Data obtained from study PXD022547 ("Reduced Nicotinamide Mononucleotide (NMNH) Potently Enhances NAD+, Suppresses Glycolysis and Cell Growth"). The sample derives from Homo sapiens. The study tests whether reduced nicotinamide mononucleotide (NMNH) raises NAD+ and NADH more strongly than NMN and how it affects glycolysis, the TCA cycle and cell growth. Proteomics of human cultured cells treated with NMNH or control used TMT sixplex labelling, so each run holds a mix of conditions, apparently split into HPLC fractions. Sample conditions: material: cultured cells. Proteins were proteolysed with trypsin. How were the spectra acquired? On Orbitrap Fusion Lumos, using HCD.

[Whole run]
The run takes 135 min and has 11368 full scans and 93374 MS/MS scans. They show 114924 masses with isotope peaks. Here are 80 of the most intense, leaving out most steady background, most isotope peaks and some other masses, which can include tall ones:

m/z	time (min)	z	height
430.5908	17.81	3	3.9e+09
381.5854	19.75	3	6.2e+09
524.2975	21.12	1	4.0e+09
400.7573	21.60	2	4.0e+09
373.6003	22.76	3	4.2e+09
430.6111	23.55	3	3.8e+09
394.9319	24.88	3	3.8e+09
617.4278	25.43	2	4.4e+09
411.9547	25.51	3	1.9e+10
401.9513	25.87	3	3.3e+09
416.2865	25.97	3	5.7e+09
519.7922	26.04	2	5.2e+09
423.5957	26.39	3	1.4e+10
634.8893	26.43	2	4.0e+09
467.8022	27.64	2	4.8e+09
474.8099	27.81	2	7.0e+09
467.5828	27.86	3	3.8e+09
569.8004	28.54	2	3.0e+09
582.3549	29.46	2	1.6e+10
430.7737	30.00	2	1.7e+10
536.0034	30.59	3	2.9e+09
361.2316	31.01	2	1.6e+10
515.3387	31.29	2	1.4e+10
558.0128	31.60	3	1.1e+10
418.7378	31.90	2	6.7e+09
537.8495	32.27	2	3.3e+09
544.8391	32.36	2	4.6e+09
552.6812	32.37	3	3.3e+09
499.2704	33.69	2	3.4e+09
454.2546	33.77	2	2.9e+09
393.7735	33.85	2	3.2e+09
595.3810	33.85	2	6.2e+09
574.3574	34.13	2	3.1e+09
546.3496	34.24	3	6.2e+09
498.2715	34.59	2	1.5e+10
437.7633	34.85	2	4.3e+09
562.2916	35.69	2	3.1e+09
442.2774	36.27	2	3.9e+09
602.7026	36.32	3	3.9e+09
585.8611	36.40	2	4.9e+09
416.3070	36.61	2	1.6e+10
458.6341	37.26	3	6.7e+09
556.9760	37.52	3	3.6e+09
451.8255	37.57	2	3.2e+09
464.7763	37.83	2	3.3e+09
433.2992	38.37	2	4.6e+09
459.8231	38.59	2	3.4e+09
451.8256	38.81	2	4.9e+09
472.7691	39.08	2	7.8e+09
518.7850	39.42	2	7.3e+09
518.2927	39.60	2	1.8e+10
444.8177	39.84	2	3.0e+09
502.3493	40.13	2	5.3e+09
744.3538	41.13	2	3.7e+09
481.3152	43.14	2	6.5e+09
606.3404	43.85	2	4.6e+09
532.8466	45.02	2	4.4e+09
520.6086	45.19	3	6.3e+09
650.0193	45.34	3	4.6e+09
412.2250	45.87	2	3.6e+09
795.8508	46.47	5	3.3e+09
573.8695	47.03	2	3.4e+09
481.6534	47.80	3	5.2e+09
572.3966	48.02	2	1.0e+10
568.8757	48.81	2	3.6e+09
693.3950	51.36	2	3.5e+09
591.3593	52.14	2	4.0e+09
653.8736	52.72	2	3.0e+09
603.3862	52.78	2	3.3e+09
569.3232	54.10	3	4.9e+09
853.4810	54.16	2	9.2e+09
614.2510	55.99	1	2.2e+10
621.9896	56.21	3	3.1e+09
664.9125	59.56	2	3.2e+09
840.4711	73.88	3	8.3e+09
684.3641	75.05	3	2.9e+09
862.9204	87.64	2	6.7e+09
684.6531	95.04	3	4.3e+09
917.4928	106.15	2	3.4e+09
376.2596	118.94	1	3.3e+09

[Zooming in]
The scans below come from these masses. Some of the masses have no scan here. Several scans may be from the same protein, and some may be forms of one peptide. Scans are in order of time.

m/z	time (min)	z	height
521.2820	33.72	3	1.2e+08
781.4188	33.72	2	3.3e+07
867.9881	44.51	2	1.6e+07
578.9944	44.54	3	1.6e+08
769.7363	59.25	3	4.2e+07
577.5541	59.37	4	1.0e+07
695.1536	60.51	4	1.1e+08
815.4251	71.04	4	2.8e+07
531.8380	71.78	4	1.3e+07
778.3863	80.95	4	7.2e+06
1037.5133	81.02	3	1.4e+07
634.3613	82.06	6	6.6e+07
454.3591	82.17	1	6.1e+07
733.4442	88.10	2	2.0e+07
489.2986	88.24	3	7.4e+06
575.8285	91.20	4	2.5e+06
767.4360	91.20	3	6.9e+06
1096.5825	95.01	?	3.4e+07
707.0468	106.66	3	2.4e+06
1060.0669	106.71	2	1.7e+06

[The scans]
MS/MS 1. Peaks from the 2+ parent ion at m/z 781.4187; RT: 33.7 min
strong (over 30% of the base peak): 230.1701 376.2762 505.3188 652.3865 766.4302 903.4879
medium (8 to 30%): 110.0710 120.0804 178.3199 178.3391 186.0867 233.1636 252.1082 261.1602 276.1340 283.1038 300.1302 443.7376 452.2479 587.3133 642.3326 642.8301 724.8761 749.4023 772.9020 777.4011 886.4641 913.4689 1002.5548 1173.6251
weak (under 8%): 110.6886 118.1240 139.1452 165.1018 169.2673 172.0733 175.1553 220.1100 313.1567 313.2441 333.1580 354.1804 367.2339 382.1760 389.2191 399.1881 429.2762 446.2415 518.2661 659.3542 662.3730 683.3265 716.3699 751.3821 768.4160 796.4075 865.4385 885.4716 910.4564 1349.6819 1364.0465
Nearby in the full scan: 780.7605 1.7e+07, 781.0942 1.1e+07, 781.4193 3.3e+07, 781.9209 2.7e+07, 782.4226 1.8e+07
Ranked matches:
1) IFQGNVHNFEK[+229.1629] | 0.99
From: U5 small nuclear ribonucleoprotein 40 kDa protein (SNRNP40, Q96DI7)
Peaks accounted for:
  376.2762 y1
  505.3188 y2
  652.3865 y3
  766.4302 y4
  903.4879 y5
  452.2479 y5^2
  1002.5548 y6
  1173.6251 y8
  587.3133 y8^2
  724.8761 y10^2
  261.1602 b2
  389.2191 b3
  446.2415 b4
  659.3542 b6
  796.4075 b7
  910.4564 b8
  749.4023 y4-NH3
  885.4716 y5-H2O
  886.4641 y5-NH3
  443.7376 y5-NH3^2
  642.8301 y9-NH3^2
  716.3699 y10-NH3^2
  642.3326 b6-NH3
  233.1636 a2
  768.4160 a7
  772.9020 prec-NH3^2
  172.0733 int GN
  186.0867 int QG
  252.1082 int HN
  276.1340 int FQ
  300.1302 int QGN
  333.1580 int FQG
  110.0710 imm(H)
  120.0804 imm(F)
  230.1701 intact tag

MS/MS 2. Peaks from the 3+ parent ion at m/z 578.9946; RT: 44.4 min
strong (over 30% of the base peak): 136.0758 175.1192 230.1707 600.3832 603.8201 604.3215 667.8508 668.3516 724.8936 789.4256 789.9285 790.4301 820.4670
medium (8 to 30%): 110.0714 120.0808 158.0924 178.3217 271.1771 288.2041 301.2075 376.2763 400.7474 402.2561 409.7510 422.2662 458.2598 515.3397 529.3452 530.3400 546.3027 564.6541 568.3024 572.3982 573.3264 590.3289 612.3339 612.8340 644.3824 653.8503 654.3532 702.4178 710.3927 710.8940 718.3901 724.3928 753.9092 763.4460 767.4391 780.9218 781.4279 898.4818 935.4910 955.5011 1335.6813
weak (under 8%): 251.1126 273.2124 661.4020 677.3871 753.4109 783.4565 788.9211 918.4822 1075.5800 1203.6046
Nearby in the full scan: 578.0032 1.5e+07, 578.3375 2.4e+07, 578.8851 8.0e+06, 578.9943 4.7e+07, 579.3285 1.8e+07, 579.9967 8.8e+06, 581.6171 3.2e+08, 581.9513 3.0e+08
Ranked matches:
1) [+229.1629]-ATIERDGYAQILR | 0.99
From: Aconitate hydratase, mitochondrial (ACO2, Q99798)
Peaks accounted for:
  175.1192 y1
  288.2041 y2
  529.3452 y4
  600.3832 y5
  763.4460 y6
  820.4670 y7
  935.4910 y8
  546.3027 y9^2
  301.2075 b1
  402.2561 b2
  515.3397 b3
  644.3824 b4
  400.7474 b5^2
  458.2598 b6^2
  568.3024 b8^2
  603.8201 b9^2
  667.8508 b10^2
  724.3928 b11^2
  158.0924 y1-NH3
  271.1771 y2-NH3
  1203.6046 y10-NH3
  783.4565 b5-NH3
  898.4818 b6-NH3
  955.5011 b7-NH3
  273.2124 a1
  573.3264 prec-NH3^3
  136.0758 imm(Y)
  230.1707 intact tag
  604.3215 b9^2+i
  668.3516 b10^2+i

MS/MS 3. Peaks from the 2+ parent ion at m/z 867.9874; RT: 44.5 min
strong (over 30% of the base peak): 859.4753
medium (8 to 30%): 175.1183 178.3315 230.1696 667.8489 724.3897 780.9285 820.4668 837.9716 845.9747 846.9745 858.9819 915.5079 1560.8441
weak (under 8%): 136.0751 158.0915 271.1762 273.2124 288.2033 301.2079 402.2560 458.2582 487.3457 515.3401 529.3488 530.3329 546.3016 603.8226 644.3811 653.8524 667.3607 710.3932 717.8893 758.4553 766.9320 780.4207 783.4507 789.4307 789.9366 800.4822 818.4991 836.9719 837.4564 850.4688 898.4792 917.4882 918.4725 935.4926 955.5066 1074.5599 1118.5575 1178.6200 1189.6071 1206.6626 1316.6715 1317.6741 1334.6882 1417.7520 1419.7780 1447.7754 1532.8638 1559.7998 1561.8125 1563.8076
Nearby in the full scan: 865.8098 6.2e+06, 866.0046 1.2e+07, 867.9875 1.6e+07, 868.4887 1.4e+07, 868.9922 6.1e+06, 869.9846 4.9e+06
Same neutral mass as scan 2, at another charge and at about the same time. The peaks in common include that scan's b10^2, b11^2, y1, y2, y4, y7, y8 and y9^2.
Ranked matches:
1) [+229.1629]-ATIERDGYAQILR | 0.99
From: Aconitate hydratase, mitochondrial (ACO2, Q99798)
Peaks accounted for:
  175.1183 y1
  288.2033 y2
  529.3488 y4
  820.4668 y7
  935.4926 y8
  546.3016 y9^2
  667.3607 y11^2
  717.8893 y12^2
  301.2079 b1
  402.2560 b2
  515.3401 b3
  644.3811 b4
  800.4822 b5
  915.5079 b6
  458.2582 b6^2
  603.8226 b9^2
  1334.6882 b10
  667.8489 b10^2
  1447.7754 b11
  724.3897 b11^2
  1560.8441 b12
  780.9285 b12^2
  158.0915 y1-NH3
  271.1762 y2-NH3
  917.4882 y8-H2O
  918.4725 y8-NH3
  1074.5599 y9-NH3
  1417.7520 y12-NH3
  783.4507 b5-NH3
  898.4792 b6-NH3
  955.5066 b7-NH3
  1118.5575 b8-NH3
  1189.6071 b9-NH3
  1316.6715 b10-H2O
  1317.6741 b10-NH3
  273.2124 a1
  487.3457 a3
  1419.7780 a11
  1532.8638 a12
  858.9819 prec-H2O^2
  859.4753 prec-NH3^2
  136.0751 imm(Y)
  230.1696 intact tag

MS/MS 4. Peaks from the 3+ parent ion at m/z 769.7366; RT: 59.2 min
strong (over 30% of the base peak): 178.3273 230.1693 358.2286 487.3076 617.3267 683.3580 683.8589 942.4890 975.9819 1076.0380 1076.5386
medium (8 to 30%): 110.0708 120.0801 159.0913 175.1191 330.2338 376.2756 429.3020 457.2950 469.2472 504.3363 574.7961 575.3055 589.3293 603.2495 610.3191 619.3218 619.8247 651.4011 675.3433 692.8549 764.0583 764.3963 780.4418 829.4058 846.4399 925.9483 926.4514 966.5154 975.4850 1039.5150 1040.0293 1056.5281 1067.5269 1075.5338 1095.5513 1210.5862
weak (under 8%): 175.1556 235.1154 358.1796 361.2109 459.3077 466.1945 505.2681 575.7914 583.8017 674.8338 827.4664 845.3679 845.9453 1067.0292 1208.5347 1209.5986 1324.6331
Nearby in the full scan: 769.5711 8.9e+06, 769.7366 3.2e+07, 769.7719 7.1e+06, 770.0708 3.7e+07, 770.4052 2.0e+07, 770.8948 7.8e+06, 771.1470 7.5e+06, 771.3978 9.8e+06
Ranked matches:
1) [+229.1629]-QVC[+57.0215]PLDNREWEFQK[+229.1629] | 0.99
From: E3 ubiquitin-protein ligase RBX1 (RBX1, P62877)
Peaks accounted for:
  376.2756 y1
  504.3363 y2
  651.4011 y3
  780.4418 y4
  966.5154 y5
  1095.5513 y6
  683.3580 y8^2
  845.9453 y11^2
  925.9483 y12^2
  975.4850 y13^2
  358.2286 b1
  457.2950 b2
  617.3267 b3
  827.4664 b5
  942.4890 b6
  1056.5281 b7
  764.3963 b10^2
  487.3076 y2-NH3
  674.8338 y8-NH3^2
  1039.5150 b7-NH3
  1324.6331 b9-NH3
  330.2338 a1
  429.3020 a2
  589.3293 a3
  764.0583 prec-NH3^3
  120.0801 imm(F)
  159.0913 imm(W)
  230.1693 intact tag
  683.8589 y8^2+i
  926.4514 y12^2+i
  975.9819 y13^2+i

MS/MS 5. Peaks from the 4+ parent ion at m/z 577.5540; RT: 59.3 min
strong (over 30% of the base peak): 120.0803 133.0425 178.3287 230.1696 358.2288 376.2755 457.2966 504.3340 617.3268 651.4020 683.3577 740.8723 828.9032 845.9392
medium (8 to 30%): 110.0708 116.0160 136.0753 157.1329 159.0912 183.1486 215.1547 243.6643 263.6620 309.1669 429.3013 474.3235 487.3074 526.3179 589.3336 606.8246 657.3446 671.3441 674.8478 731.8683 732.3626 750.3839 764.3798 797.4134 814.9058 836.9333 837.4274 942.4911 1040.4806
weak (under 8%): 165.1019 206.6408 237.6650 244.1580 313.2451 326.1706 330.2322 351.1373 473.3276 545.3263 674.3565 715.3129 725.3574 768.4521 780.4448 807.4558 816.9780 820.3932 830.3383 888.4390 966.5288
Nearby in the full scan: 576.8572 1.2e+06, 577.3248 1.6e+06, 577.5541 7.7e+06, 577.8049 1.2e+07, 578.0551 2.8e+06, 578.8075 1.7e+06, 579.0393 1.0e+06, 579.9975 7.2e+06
Same neutral mass as scan 4, in a different charge state and at about the same time. The peaks in common include that scan's b10^2, y1, y2, y3, y4, y5, y8^2 and y11^2.
Ranked matches:
1) [+229.1629]-QVC[+57.0215]PLDNREWEFQK[+229.1629] | 0.99
From: E3 ubiquitin-protein ligase RBX1 (RBX1, P62877)
Peaks accounted for:
  376.2755 y1
  504.3340 y2
  651.4020 y3
  780.4448 y4
  966.5288 y5
  683.3577 y8^2
  740.8723 y9^2
  797.4134 y10^2
  845.9392 y11^2
  358.2288 b1
  457.2966 b2
  617.3268 b3
  942.4911 b6
  606.8246 b8^2
  671.3441 b9^2
  764.3798 b10^2
  828.9032 b11^2
  487.3074 y2-NH3
  244.1580 y2-NH3^2
  674.3565 y8-H2O^2
  674.8478 y8-NH3^2
  731.8683 y9-H2O^2
  732.3626 y9-NH3^2
  836.9333 y11-H2O^2
  837.4274 y11-NH3^2
  820.3932 b11-NH3^2
  330.2322 a1
  429.3013 a2
  589.3336 a3
  326.1706 int PLD
  725.3574 int PLDNRE
  120.0803 imm(F)
  133.0425 imm(C(cam))
  159.0912 imm(W)
  230.1696 intact tag

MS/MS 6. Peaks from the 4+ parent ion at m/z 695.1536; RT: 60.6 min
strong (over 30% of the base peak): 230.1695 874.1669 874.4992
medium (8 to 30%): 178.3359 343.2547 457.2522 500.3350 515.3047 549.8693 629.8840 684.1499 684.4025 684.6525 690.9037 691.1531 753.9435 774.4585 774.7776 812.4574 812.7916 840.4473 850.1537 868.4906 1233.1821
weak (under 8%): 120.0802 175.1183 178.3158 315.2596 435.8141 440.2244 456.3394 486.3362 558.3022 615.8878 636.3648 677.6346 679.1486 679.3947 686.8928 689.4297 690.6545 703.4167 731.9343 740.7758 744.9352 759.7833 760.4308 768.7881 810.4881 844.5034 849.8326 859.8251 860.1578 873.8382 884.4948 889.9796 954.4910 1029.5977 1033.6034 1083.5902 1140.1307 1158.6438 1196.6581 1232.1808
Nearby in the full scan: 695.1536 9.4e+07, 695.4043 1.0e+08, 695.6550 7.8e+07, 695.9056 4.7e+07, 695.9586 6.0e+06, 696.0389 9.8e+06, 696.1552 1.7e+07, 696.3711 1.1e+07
Ranked matches:
1) [+229.1629]-LIGK[+229.1629]EVC[+57.0215]FTIENK[+229.1629]TPQGR | 0.99
From: Staphylococcal nuclease domain-containing protein 1 (SND1, Q7KZF4)
Peaks accounted for:
  175.1183 y1
  457.2522 y4
  558.3022 y5
  1029.5977 y7
  515.3047 y7^2
  1158.6438 y8
  636.3648 y9^2
  686.8928 y10^2
  760.4308 y11^2
  840.4473 y12^2
  889.9796 y13^2
  954.4910 y14^2
  812.4574 y17^3
  343.2547 b1
  456.3394 b2
  435.8141 b4^2
  500.3350 b5^2
  549.8693 b6^2
  629.8840 b7^2
  703.4167 b8^2
  753.9435 b9^2
  810.4881 b10^2
  740.7758 b13^3
  774.4585 b14^3
  868.4906 b17^3
  440.2244 y4-NH3
  744.9352 b9-H2O^2
  315.2596 a1
  690.6545 prec-H2O^4
  690.9037 prec-NH3^4
  120.0802 imm(F)
  230.1695 intact tag
  691.1531 prec-NH3^4+i
  812.7916 y17^3+i

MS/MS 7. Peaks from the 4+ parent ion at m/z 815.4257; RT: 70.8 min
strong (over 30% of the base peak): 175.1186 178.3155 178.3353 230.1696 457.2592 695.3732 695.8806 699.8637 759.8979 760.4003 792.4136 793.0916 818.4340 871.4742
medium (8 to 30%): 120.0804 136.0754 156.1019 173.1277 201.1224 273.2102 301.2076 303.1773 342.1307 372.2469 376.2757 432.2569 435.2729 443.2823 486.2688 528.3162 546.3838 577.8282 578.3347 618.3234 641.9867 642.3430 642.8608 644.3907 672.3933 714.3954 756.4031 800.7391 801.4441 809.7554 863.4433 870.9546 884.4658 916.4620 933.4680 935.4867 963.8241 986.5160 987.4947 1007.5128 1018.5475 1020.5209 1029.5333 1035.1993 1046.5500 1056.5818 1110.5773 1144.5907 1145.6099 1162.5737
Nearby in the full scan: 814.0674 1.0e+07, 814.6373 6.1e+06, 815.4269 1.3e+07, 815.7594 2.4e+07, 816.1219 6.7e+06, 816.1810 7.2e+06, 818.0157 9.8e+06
Ranked matches:
1) [+229.1629]-AAATQPDAK[+229.1629]DTPDEPWAFPAREFLR | 0.90
From: Staphylococcal nuclease domain-containing protein 1 (SND1, Q7KZF4)
Peaks accounted for:
  175.1186 y1
  435.2729 y3
  695.3732 y11^2
  759.8979 y12^2
  916.4620 y15^2
  792.4136 y18^3
  301.2076 b1
  372.2469 b2
  443.2823 b3
  672.3933 b5
  884.4658 b7
  714.3954 b10^2
  870.9546 b13^2
  935.4867 b14^2
  871.4742 y7-NH3
  1018.5475 y8-NH3
  756.4031 b11-NH3^2
  273.2102 a1
  644.3907 a5
  342.1307 int PDE
  120.0804 imm(F)
  230.1696 intact tag
  695.8806 y11^2+i
  760.4003 y12^2+i

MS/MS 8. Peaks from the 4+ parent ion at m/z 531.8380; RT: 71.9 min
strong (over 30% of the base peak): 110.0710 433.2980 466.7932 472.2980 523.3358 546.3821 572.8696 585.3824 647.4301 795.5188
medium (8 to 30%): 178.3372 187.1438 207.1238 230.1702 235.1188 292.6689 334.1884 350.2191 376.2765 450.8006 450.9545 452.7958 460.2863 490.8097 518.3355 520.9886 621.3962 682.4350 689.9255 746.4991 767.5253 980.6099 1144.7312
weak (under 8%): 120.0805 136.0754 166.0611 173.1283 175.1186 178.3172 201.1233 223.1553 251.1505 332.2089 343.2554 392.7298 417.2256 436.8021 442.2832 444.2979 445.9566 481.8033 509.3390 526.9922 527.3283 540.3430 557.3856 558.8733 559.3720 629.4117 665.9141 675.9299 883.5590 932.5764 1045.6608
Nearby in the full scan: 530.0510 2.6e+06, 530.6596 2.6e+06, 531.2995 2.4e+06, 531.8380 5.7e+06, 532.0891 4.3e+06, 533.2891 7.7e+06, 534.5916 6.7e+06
Ranked matches:
1) [+229.1629]-IEIPIHIVPHVTIGK[+229.1629] | 0.99
From: Lys-63-specific deubiquitinase BRCC36 (BRCC3, P46736)
Peaks accounted for:
  376.2765 y1
  433.2980 y2
  546.3821 y3
  647.4301 y4
  746.4991 y5
  883.5590 y6
  442.2832 y6^2
  980.6099 y7
  490.8097 y7^2
  540.3430 y8^2
  343.2554 b1
  472.2980 b2
  585.3824 b3
  682.4350 b4
  795.5188 b5
  932.5764 b6
  466.7932 b6^2
  1045.6608 b7
  523.3358 b7^2
  1144.7312 b8
  572.8696 b8^2
  621.3962 b9^2
  689.9255 b10^2
  460.2863 b10^3
  526.9922 b12^3
  481.8033 y7-H2O^2
  557.3856 a3
  767.5253 a5
  173.1283 int VT-CO
  201.1233 int VT
  207.1238 int PH-CO
  223.1553 int IH-CO
  235.1188 int PH
  251.1505 int IH
  334.1884 int VPH
  350.2191 int HIV
  110.0710 imm(H)
  230.1702 intact tag
  527.3283 b12^3+i

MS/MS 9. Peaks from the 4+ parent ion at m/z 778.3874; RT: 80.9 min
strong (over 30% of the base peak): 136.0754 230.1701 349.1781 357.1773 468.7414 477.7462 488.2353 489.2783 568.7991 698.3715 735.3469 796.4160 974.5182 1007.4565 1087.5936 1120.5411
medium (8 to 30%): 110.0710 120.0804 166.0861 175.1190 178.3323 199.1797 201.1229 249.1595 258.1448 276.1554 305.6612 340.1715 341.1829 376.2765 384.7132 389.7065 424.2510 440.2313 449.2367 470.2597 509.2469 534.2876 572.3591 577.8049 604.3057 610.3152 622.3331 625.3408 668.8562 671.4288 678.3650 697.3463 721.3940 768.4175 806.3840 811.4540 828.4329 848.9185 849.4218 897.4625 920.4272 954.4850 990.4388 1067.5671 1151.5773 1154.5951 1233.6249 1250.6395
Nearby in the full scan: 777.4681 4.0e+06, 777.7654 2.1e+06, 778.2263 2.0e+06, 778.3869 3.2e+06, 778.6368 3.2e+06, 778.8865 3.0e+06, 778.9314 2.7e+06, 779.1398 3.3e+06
Ranked matches:
1) [+229.1629]-GHADSVTGLSLSSEGSYLLSNAMDNTVR | 0.99
From: U5 small nuclear ribonucleoprotein 40 kDa protein (SNRNP40, Q96DI7)
Peaks accounted for:
  175.1190 y1
  489.2783 y4
  604.3057 y5
  735.3469 y6
  806.3840 y7
  920.4272 y8
  1007.4565 y9
  1120.5411 y10
  1233.6249 y11
  424.2510 b2
  610.3152 b4
  305.6612 b4^2
  697.3463 b5
  349.1781 b5^2
  796.4160 b6
  897.4625 b7
  449.2367 b7^2
  954.4850 b8
  477.7462 b8^2
  1067.5671 b9
  534.2876 b9^2
  1154.5951 b10
  577.8049 b10^2
  990.4388 y9-NH3
  340.1715 b5-H2O^2
  389.7065 b6-H2O^2
  440.2313 b7-H2O^2
  468.7414 b8-H2O^2
  568.7991 b10-H2O^2
  625.3408 b11-H2O^2
  668.8562 b12-H2O^2
  848.9185 b16-H2O^2
  768.4175 a6
  201.1229 int VT
  258.1448 int VTG
  110.0710 imm(H)
  136.0754 imm(Y)
  230.1701 intact tag
  849.4218 b16-H2O^2+i

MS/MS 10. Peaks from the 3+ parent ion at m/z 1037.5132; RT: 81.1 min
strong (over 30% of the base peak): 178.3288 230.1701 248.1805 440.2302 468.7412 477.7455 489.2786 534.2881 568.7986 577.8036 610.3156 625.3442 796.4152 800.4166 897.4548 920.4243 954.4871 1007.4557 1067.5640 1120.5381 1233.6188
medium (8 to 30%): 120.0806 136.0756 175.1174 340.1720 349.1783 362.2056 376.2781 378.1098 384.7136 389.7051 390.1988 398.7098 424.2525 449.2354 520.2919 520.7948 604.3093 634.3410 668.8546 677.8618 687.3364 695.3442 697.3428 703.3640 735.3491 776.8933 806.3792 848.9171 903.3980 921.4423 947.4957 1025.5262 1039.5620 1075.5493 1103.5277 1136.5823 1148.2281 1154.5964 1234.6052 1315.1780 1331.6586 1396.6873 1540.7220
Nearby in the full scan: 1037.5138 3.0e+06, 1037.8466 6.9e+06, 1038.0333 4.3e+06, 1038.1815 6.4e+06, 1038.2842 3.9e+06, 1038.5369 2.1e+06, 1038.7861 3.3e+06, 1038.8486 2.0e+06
The same neutral mass as scan 9, in a different charge state and at about the same time. Shared peaks include scan 9's y4, y5, y6, y7, y8, y9, y10 and y11.
Ranked matches:
1) [+229.1629]-GHADSVTGLSLSSEGSYLLSNAMDNTVR | 0.99
From: U5 small nuclear ribonucleoprotein 40 kDa protein (SNRNP40, Q96DI7)
Peaks accounted for:
  175.1174 y1
  489.2786 y4
  604.3093 y5
  735.3491 y6
  806.3792 y7
  920.4243 y8
  1007.4557 y9
  1120.5381 y10
  1233.6188 y11
  1396.6873 y12
  1540.7220 y14
  424.2525 b2
  610.3156 b4
  697.3428 b5
  349.1783 b5^2
  796.4152 b6
  398.7098 b6^2
  897.4548 b7
  449.2354 b7^2
  954.4871 b8
  477.7455 b8^2
  1067.5640 b9
  534.2881 b9^2
  1154.5964 b10
  577.8036 b10^2
  634.3410 b11^2
  677.8618 b12^2
  903.3980 y8-NH3
  1103.5277 y10-NH3
  340.1720 b5-H2O^2
  389.7051 b6-H2O^2
  440.2302 b7-H2O^2
  468.7412 b8-H2O^2
  1136.5823 b10-H2O
  568.7986 b10-H2O^2
  625.3442 b11-H2O^2
  668.8546 b12-H2O^2
  776.8933 b14-H2O^2
  848.9171 b16-H2O^2
  136.0756 imm(Y)
  230.1701 intact tag

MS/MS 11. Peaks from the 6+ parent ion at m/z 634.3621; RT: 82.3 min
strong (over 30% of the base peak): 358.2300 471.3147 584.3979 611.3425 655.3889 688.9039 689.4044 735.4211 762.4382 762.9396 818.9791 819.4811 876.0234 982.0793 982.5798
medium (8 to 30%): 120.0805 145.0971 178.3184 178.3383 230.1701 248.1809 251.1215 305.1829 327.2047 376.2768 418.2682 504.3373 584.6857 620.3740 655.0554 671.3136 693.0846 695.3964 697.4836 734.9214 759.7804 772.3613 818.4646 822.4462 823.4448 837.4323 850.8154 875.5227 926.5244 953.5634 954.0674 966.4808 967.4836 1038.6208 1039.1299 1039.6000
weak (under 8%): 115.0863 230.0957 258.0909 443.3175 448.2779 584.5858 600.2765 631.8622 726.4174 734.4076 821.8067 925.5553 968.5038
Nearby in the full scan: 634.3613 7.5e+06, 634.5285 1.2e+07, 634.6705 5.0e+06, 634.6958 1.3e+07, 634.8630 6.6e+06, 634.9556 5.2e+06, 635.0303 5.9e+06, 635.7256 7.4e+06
Ranked matches: unassigned

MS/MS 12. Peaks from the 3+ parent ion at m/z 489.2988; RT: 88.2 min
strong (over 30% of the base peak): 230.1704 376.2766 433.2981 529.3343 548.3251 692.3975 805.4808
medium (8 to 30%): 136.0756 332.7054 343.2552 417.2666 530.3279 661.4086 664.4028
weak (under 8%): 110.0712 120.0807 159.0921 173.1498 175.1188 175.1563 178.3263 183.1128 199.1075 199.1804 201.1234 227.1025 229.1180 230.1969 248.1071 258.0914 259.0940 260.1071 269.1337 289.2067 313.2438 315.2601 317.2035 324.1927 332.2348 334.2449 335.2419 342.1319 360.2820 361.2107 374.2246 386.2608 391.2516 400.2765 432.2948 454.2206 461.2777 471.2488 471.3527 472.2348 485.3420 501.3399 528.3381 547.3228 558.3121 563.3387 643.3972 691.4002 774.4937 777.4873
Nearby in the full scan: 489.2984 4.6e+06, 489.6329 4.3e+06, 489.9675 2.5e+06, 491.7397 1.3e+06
Ranked matches:
1) [+229.1629]-IWYLLDGK[+229.1629] | 0.99
From: Large ribosomal subunit protein uL13m (MRPL13, Q9BYD1)
Peaks accounted for:
  376.2766 y1
  433.2981 y2
  548.3251 y3
  661.4086 y4
  774.4937 y5
  343.2552 b1
  529.3343 b2
  692.3975 b3
  805.4808 b4
  643.3972 y4-H2O
  315.2601 a1
  501.3399 a2
  664.4028 a3
  777.4873 a4
  201.1234 int LD-CO
  229.1180 int LD
  136.0756 imm(Y)
  159.0921 imm(W)
  230.1704 intact tag

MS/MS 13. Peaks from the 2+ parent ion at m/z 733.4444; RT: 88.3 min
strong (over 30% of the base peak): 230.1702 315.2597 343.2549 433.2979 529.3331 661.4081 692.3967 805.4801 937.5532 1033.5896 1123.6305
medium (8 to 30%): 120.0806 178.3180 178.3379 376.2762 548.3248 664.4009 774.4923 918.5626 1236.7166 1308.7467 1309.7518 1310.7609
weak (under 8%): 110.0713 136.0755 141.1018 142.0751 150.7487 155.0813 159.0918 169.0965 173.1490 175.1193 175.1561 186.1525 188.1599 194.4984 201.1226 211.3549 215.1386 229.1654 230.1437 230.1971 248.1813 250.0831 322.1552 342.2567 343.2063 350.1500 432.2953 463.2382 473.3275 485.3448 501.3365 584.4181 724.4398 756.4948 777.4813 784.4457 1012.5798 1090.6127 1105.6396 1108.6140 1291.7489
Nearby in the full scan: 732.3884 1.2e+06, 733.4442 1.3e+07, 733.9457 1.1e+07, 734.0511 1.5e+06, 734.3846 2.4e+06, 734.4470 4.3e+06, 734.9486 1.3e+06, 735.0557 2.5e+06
The same neutral mass as scan 12, in a different charge state and at about the same time. Recurring here: that scan's b2, b3, b4, y1, y2, y3, y4 and y5.
Ranked matches:
1) [+229.1629]-IWYLLDGK[+229.1629] | 0.99
From: Large ribosomal subunit protein uL13m (MRPL13, Q9BYD1)
Peaks accounted for:
  376.2762 y1
  433.2979 y2
  548.3248 y3
  661.4081 y4
  774.4923 y5
  937.5532 y6
  1123.6305 y7
  343.2549 b1
  529.3331 b2
  692.3967 b3
  805.4801 b4
  918.5626 b5
  1033.5896 b6
  1090.6127 b7
  315.2597 a1
  501.3365 a2
  664.4009 a3
  777.4813 a4
  724.4398 prec-H2O^2
  322.1552 int WY-CO
  350.1500 int WY
  136.0755 imm(Y)
  159.0918 imm(W)
  230.1702 intact tag

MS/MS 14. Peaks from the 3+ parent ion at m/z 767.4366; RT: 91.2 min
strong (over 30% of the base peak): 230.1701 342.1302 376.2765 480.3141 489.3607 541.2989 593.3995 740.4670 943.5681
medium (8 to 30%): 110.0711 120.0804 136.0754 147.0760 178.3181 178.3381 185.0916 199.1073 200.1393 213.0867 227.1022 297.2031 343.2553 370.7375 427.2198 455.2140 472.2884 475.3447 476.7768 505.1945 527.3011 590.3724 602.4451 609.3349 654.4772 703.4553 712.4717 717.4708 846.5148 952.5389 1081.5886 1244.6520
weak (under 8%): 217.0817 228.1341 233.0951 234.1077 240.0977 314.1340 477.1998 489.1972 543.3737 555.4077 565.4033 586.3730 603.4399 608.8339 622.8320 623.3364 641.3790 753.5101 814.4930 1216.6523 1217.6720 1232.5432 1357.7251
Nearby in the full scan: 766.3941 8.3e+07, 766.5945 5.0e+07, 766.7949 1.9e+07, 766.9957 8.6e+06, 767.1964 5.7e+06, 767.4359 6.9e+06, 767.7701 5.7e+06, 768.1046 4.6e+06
Ranked matches:
1) [+229.1629]-LHLFPDEYIPEDILK[+229.1629] | 0.99
From: Large ribosomal subunit protein uL13m (MRPL13, Q9BYD1)
Peaks accounted for:
  376.2765 y1
  489.3607 y2
  602.4451 y3
  717.4708 y4
  846.5148 y5
  943.5681 y6
  472.2884 y6^2
  343.2553 b1
  480.3141 b2
  593.3995 b3
  297.2031 b3^2
  740.4670 b4
  370.7375 b4^2
  952.5389 b6
  476.7768 b6^2
  1081.5886 b7
  541.2989 b7^2
  1244.6520 b8
  622.8320 b8^2
  565.4033 a3
  712.4717 a4
  1216.6523 a8
  185.0916 int PD-CO
  199.1073 int PE-CO
  213.0867 int PD
  227.1022 int PE
  342.1302 int PDE
  455.2140 int IPED
  489.1972 int FPDE
  505.1945 int PDEY
  110.0711 imm(H)
  120.0804 imm(F)
  136.0754 imm(Y)
  230.1701 intact tag
  623.3364 b8^2+i

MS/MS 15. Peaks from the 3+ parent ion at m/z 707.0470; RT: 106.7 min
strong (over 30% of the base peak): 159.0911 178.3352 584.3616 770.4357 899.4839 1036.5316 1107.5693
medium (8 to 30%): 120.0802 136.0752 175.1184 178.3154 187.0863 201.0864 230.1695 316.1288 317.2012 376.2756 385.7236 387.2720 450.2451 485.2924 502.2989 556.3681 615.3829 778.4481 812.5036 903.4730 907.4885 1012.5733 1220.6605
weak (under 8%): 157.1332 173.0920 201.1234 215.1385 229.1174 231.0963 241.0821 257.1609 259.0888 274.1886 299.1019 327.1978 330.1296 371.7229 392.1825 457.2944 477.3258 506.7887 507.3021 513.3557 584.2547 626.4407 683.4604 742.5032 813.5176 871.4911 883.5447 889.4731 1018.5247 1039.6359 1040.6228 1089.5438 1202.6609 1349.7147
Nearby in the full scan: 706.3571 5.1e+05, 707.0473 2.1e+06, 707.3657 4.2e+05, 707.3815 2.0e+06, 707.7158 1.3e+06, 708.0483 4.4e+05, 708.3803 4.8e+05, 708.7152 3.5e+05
Ranked matches:
1) [+229.1629]-SPAVWELAEEYLDIVR | 0.99
From: tRNA-dihydrouridine(16/17) synthase [NAD(P)(+)]-like (DUS1L, Q6P1R4)
Peaks accounted for:
  175.1184 y1
  274.1886 y2
  387.2720 y3
  502.2989 y4
  615.3829 y5
  778.4481 y6
  907.4885 y7
  1036.5316 y8
  1107.5693 y9
  1220.6605 y10
  317.2012 b1
  485.2924 b3
  584.3616 b4
  770.4357 b5
  899.4839 b6
  1012.5733 b7
  257.1609 y2-NH3
  889.4731 y7-H2O
  1018.5247 y8-H2O
  457.2944 a3
  556.3681 a4
  871.4911 a6
  173.0920 int AE-CO
  201.0864 int AE
  201.1234 int LD-CO
  229.1174 int LD
  316.1288 int WE
  330.1296 int AEE
  392.1825 int YLD
  136.0752 imm(Y)
  159.0911 imm(W)
  230.1695 intact tag

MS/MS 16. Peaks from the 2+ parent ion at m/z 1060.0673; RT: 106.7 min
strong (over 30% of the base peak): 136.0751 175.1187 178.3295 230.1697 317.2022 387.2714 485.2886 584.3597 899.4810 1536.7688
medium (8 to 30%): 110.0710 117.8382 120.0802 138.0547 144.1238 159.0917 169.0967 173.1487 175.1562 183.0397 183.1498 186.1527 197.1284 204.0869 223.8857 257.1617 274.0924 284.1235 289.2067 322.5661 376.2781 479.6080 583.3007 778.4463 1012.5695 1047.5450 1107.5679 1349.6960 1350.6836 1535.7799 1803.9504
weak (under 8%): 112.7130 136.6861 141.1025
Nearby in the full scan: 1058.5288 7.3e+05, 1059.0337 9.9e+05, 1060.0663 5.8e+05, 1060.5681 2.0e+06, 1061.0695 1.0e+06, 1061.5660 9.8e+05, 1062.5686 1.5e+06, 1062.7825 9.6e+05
Same neutral mass as scan 15, in a different charge state and at about the same time. Shared peaks include that scan's b3, b4, b6, b7, y1, y3, y6 and y9.
Ranked matches:
1) [+229.1629]-SPAVWELAEEYLDIVR | 0.99
From: tRNA-dihydrouridine(16/17) synthase [NAD(P)(+)]-like (DUS1L, Q6P1R4)
Peaks accounted for:
  175.1187 y1
  387.2714 y3
  778.4463 y6
  1107.5679 y9
  1349.6960 y11
  1535.7799 y12
  317.2022 b1
  485.2886 b3
  584.3597 b4
  899.4810 b6
  1012.5695 b7
  257.1617 y2-NH3
  289.2067 a1
  141.1025 int PA-CO
  169.0967 int PA
  136.0751 imm(Y)
  159.0917 imm(W)
  230.1697 intact tag

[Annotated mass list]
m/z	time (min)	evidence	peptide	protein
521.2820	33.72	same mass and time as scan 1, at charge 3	IFQGNVHNFEK[+229.1629]	SNRNP40
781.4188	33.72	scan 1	IFQGNVHNFEK[+229.1629]	SNRNP40
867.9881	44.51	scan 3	[+229.1629]-ATIERDGYAQILR	ACO2
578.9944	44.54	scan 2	[+229.1629]-ATIERDGYAQILR	ACO2
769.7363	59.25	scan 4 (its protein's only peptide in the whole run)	[+229.1629]-QVC[+57.0215]PLDNREWEFQK[+229.1629]	RBX1 (rests on one peptide)
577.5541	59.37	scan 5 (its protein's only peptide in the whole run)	[+229.1629]-QVC[+57.0215]PLDNREWEFQK[+229.1629]	RBX1 (rests on one peptide)
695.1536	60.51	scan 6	[+229.1629]-LIGK[+229.1629]EVC[+57.0215]FTIENK[+229.1629]TPQGR	SND1
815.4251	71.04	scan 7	[+229.1629]-AAATQPDAK[+229.1629]DTPDEPWAFPAREFLR	SND1
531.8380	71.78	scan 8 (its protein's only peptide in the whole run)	[+229.1629]-IEIPIHIVPHVTIGK[+229.1629]	BRCC3 (rests on one peptide)
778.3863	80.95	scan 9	[+229.1629]-GHADSVTGLSLSSEGSYLLSNAMDNTVR	SNRNP40
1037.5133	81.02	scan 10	[+229.1629]-GHADSVTGLSLSSEGSYLLSNAMDNTVR	SNRNP40
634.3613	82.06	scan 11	unlabelled	-
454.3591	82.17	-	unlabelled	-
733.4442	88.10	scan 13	[+229.1629]-IWYLLDGK[+229.1629]	MRPL13
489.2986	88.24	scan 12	[+229.1629]-IWYLLDGK[+229.1629]	MRPL13
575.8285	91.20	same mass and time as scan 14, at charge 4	[+229.1629]-LHLFPDEYIPEDILK[+229.1629]	MRPL13
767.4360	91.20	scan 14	[+229.1629]-LHLFPDEYIPEDILK[+229.1629]	MRPL13
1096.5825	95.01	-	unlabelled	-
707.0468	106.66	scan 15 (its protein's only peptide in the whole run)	[+229.1629]-SPAVWELAEEYLDIVR	DUS1L (rests on one peptide)
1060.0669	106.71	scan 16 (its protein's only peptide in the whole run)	[+229.1629]-SPAVWELAEEYLDIVR	DUS1L (rests on one peptide)

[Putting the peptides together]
- Scans 1, 9 and 10: 2 peptides of U5 small nuclear ribonucleoprotein 40 kDa protein (SNRNP40, Q96DI7). These scans cover residues 233-260 and 276-286 of its 357 residues.
- Scans 6 and 7: 2 peptides of Staphylococcal nuclease domain-containing protein 1 (SND1, Q7KZF4). These scans cover residues 63-87 and 90-107 of its 910 residues.
- Scans 12, 13 and 14: 2 peptides of Large ribosomal subunit protein uL13m (MRPL13, Q9BYD1). These scans cover residues 17-24 and 125-139 of its 178 residues.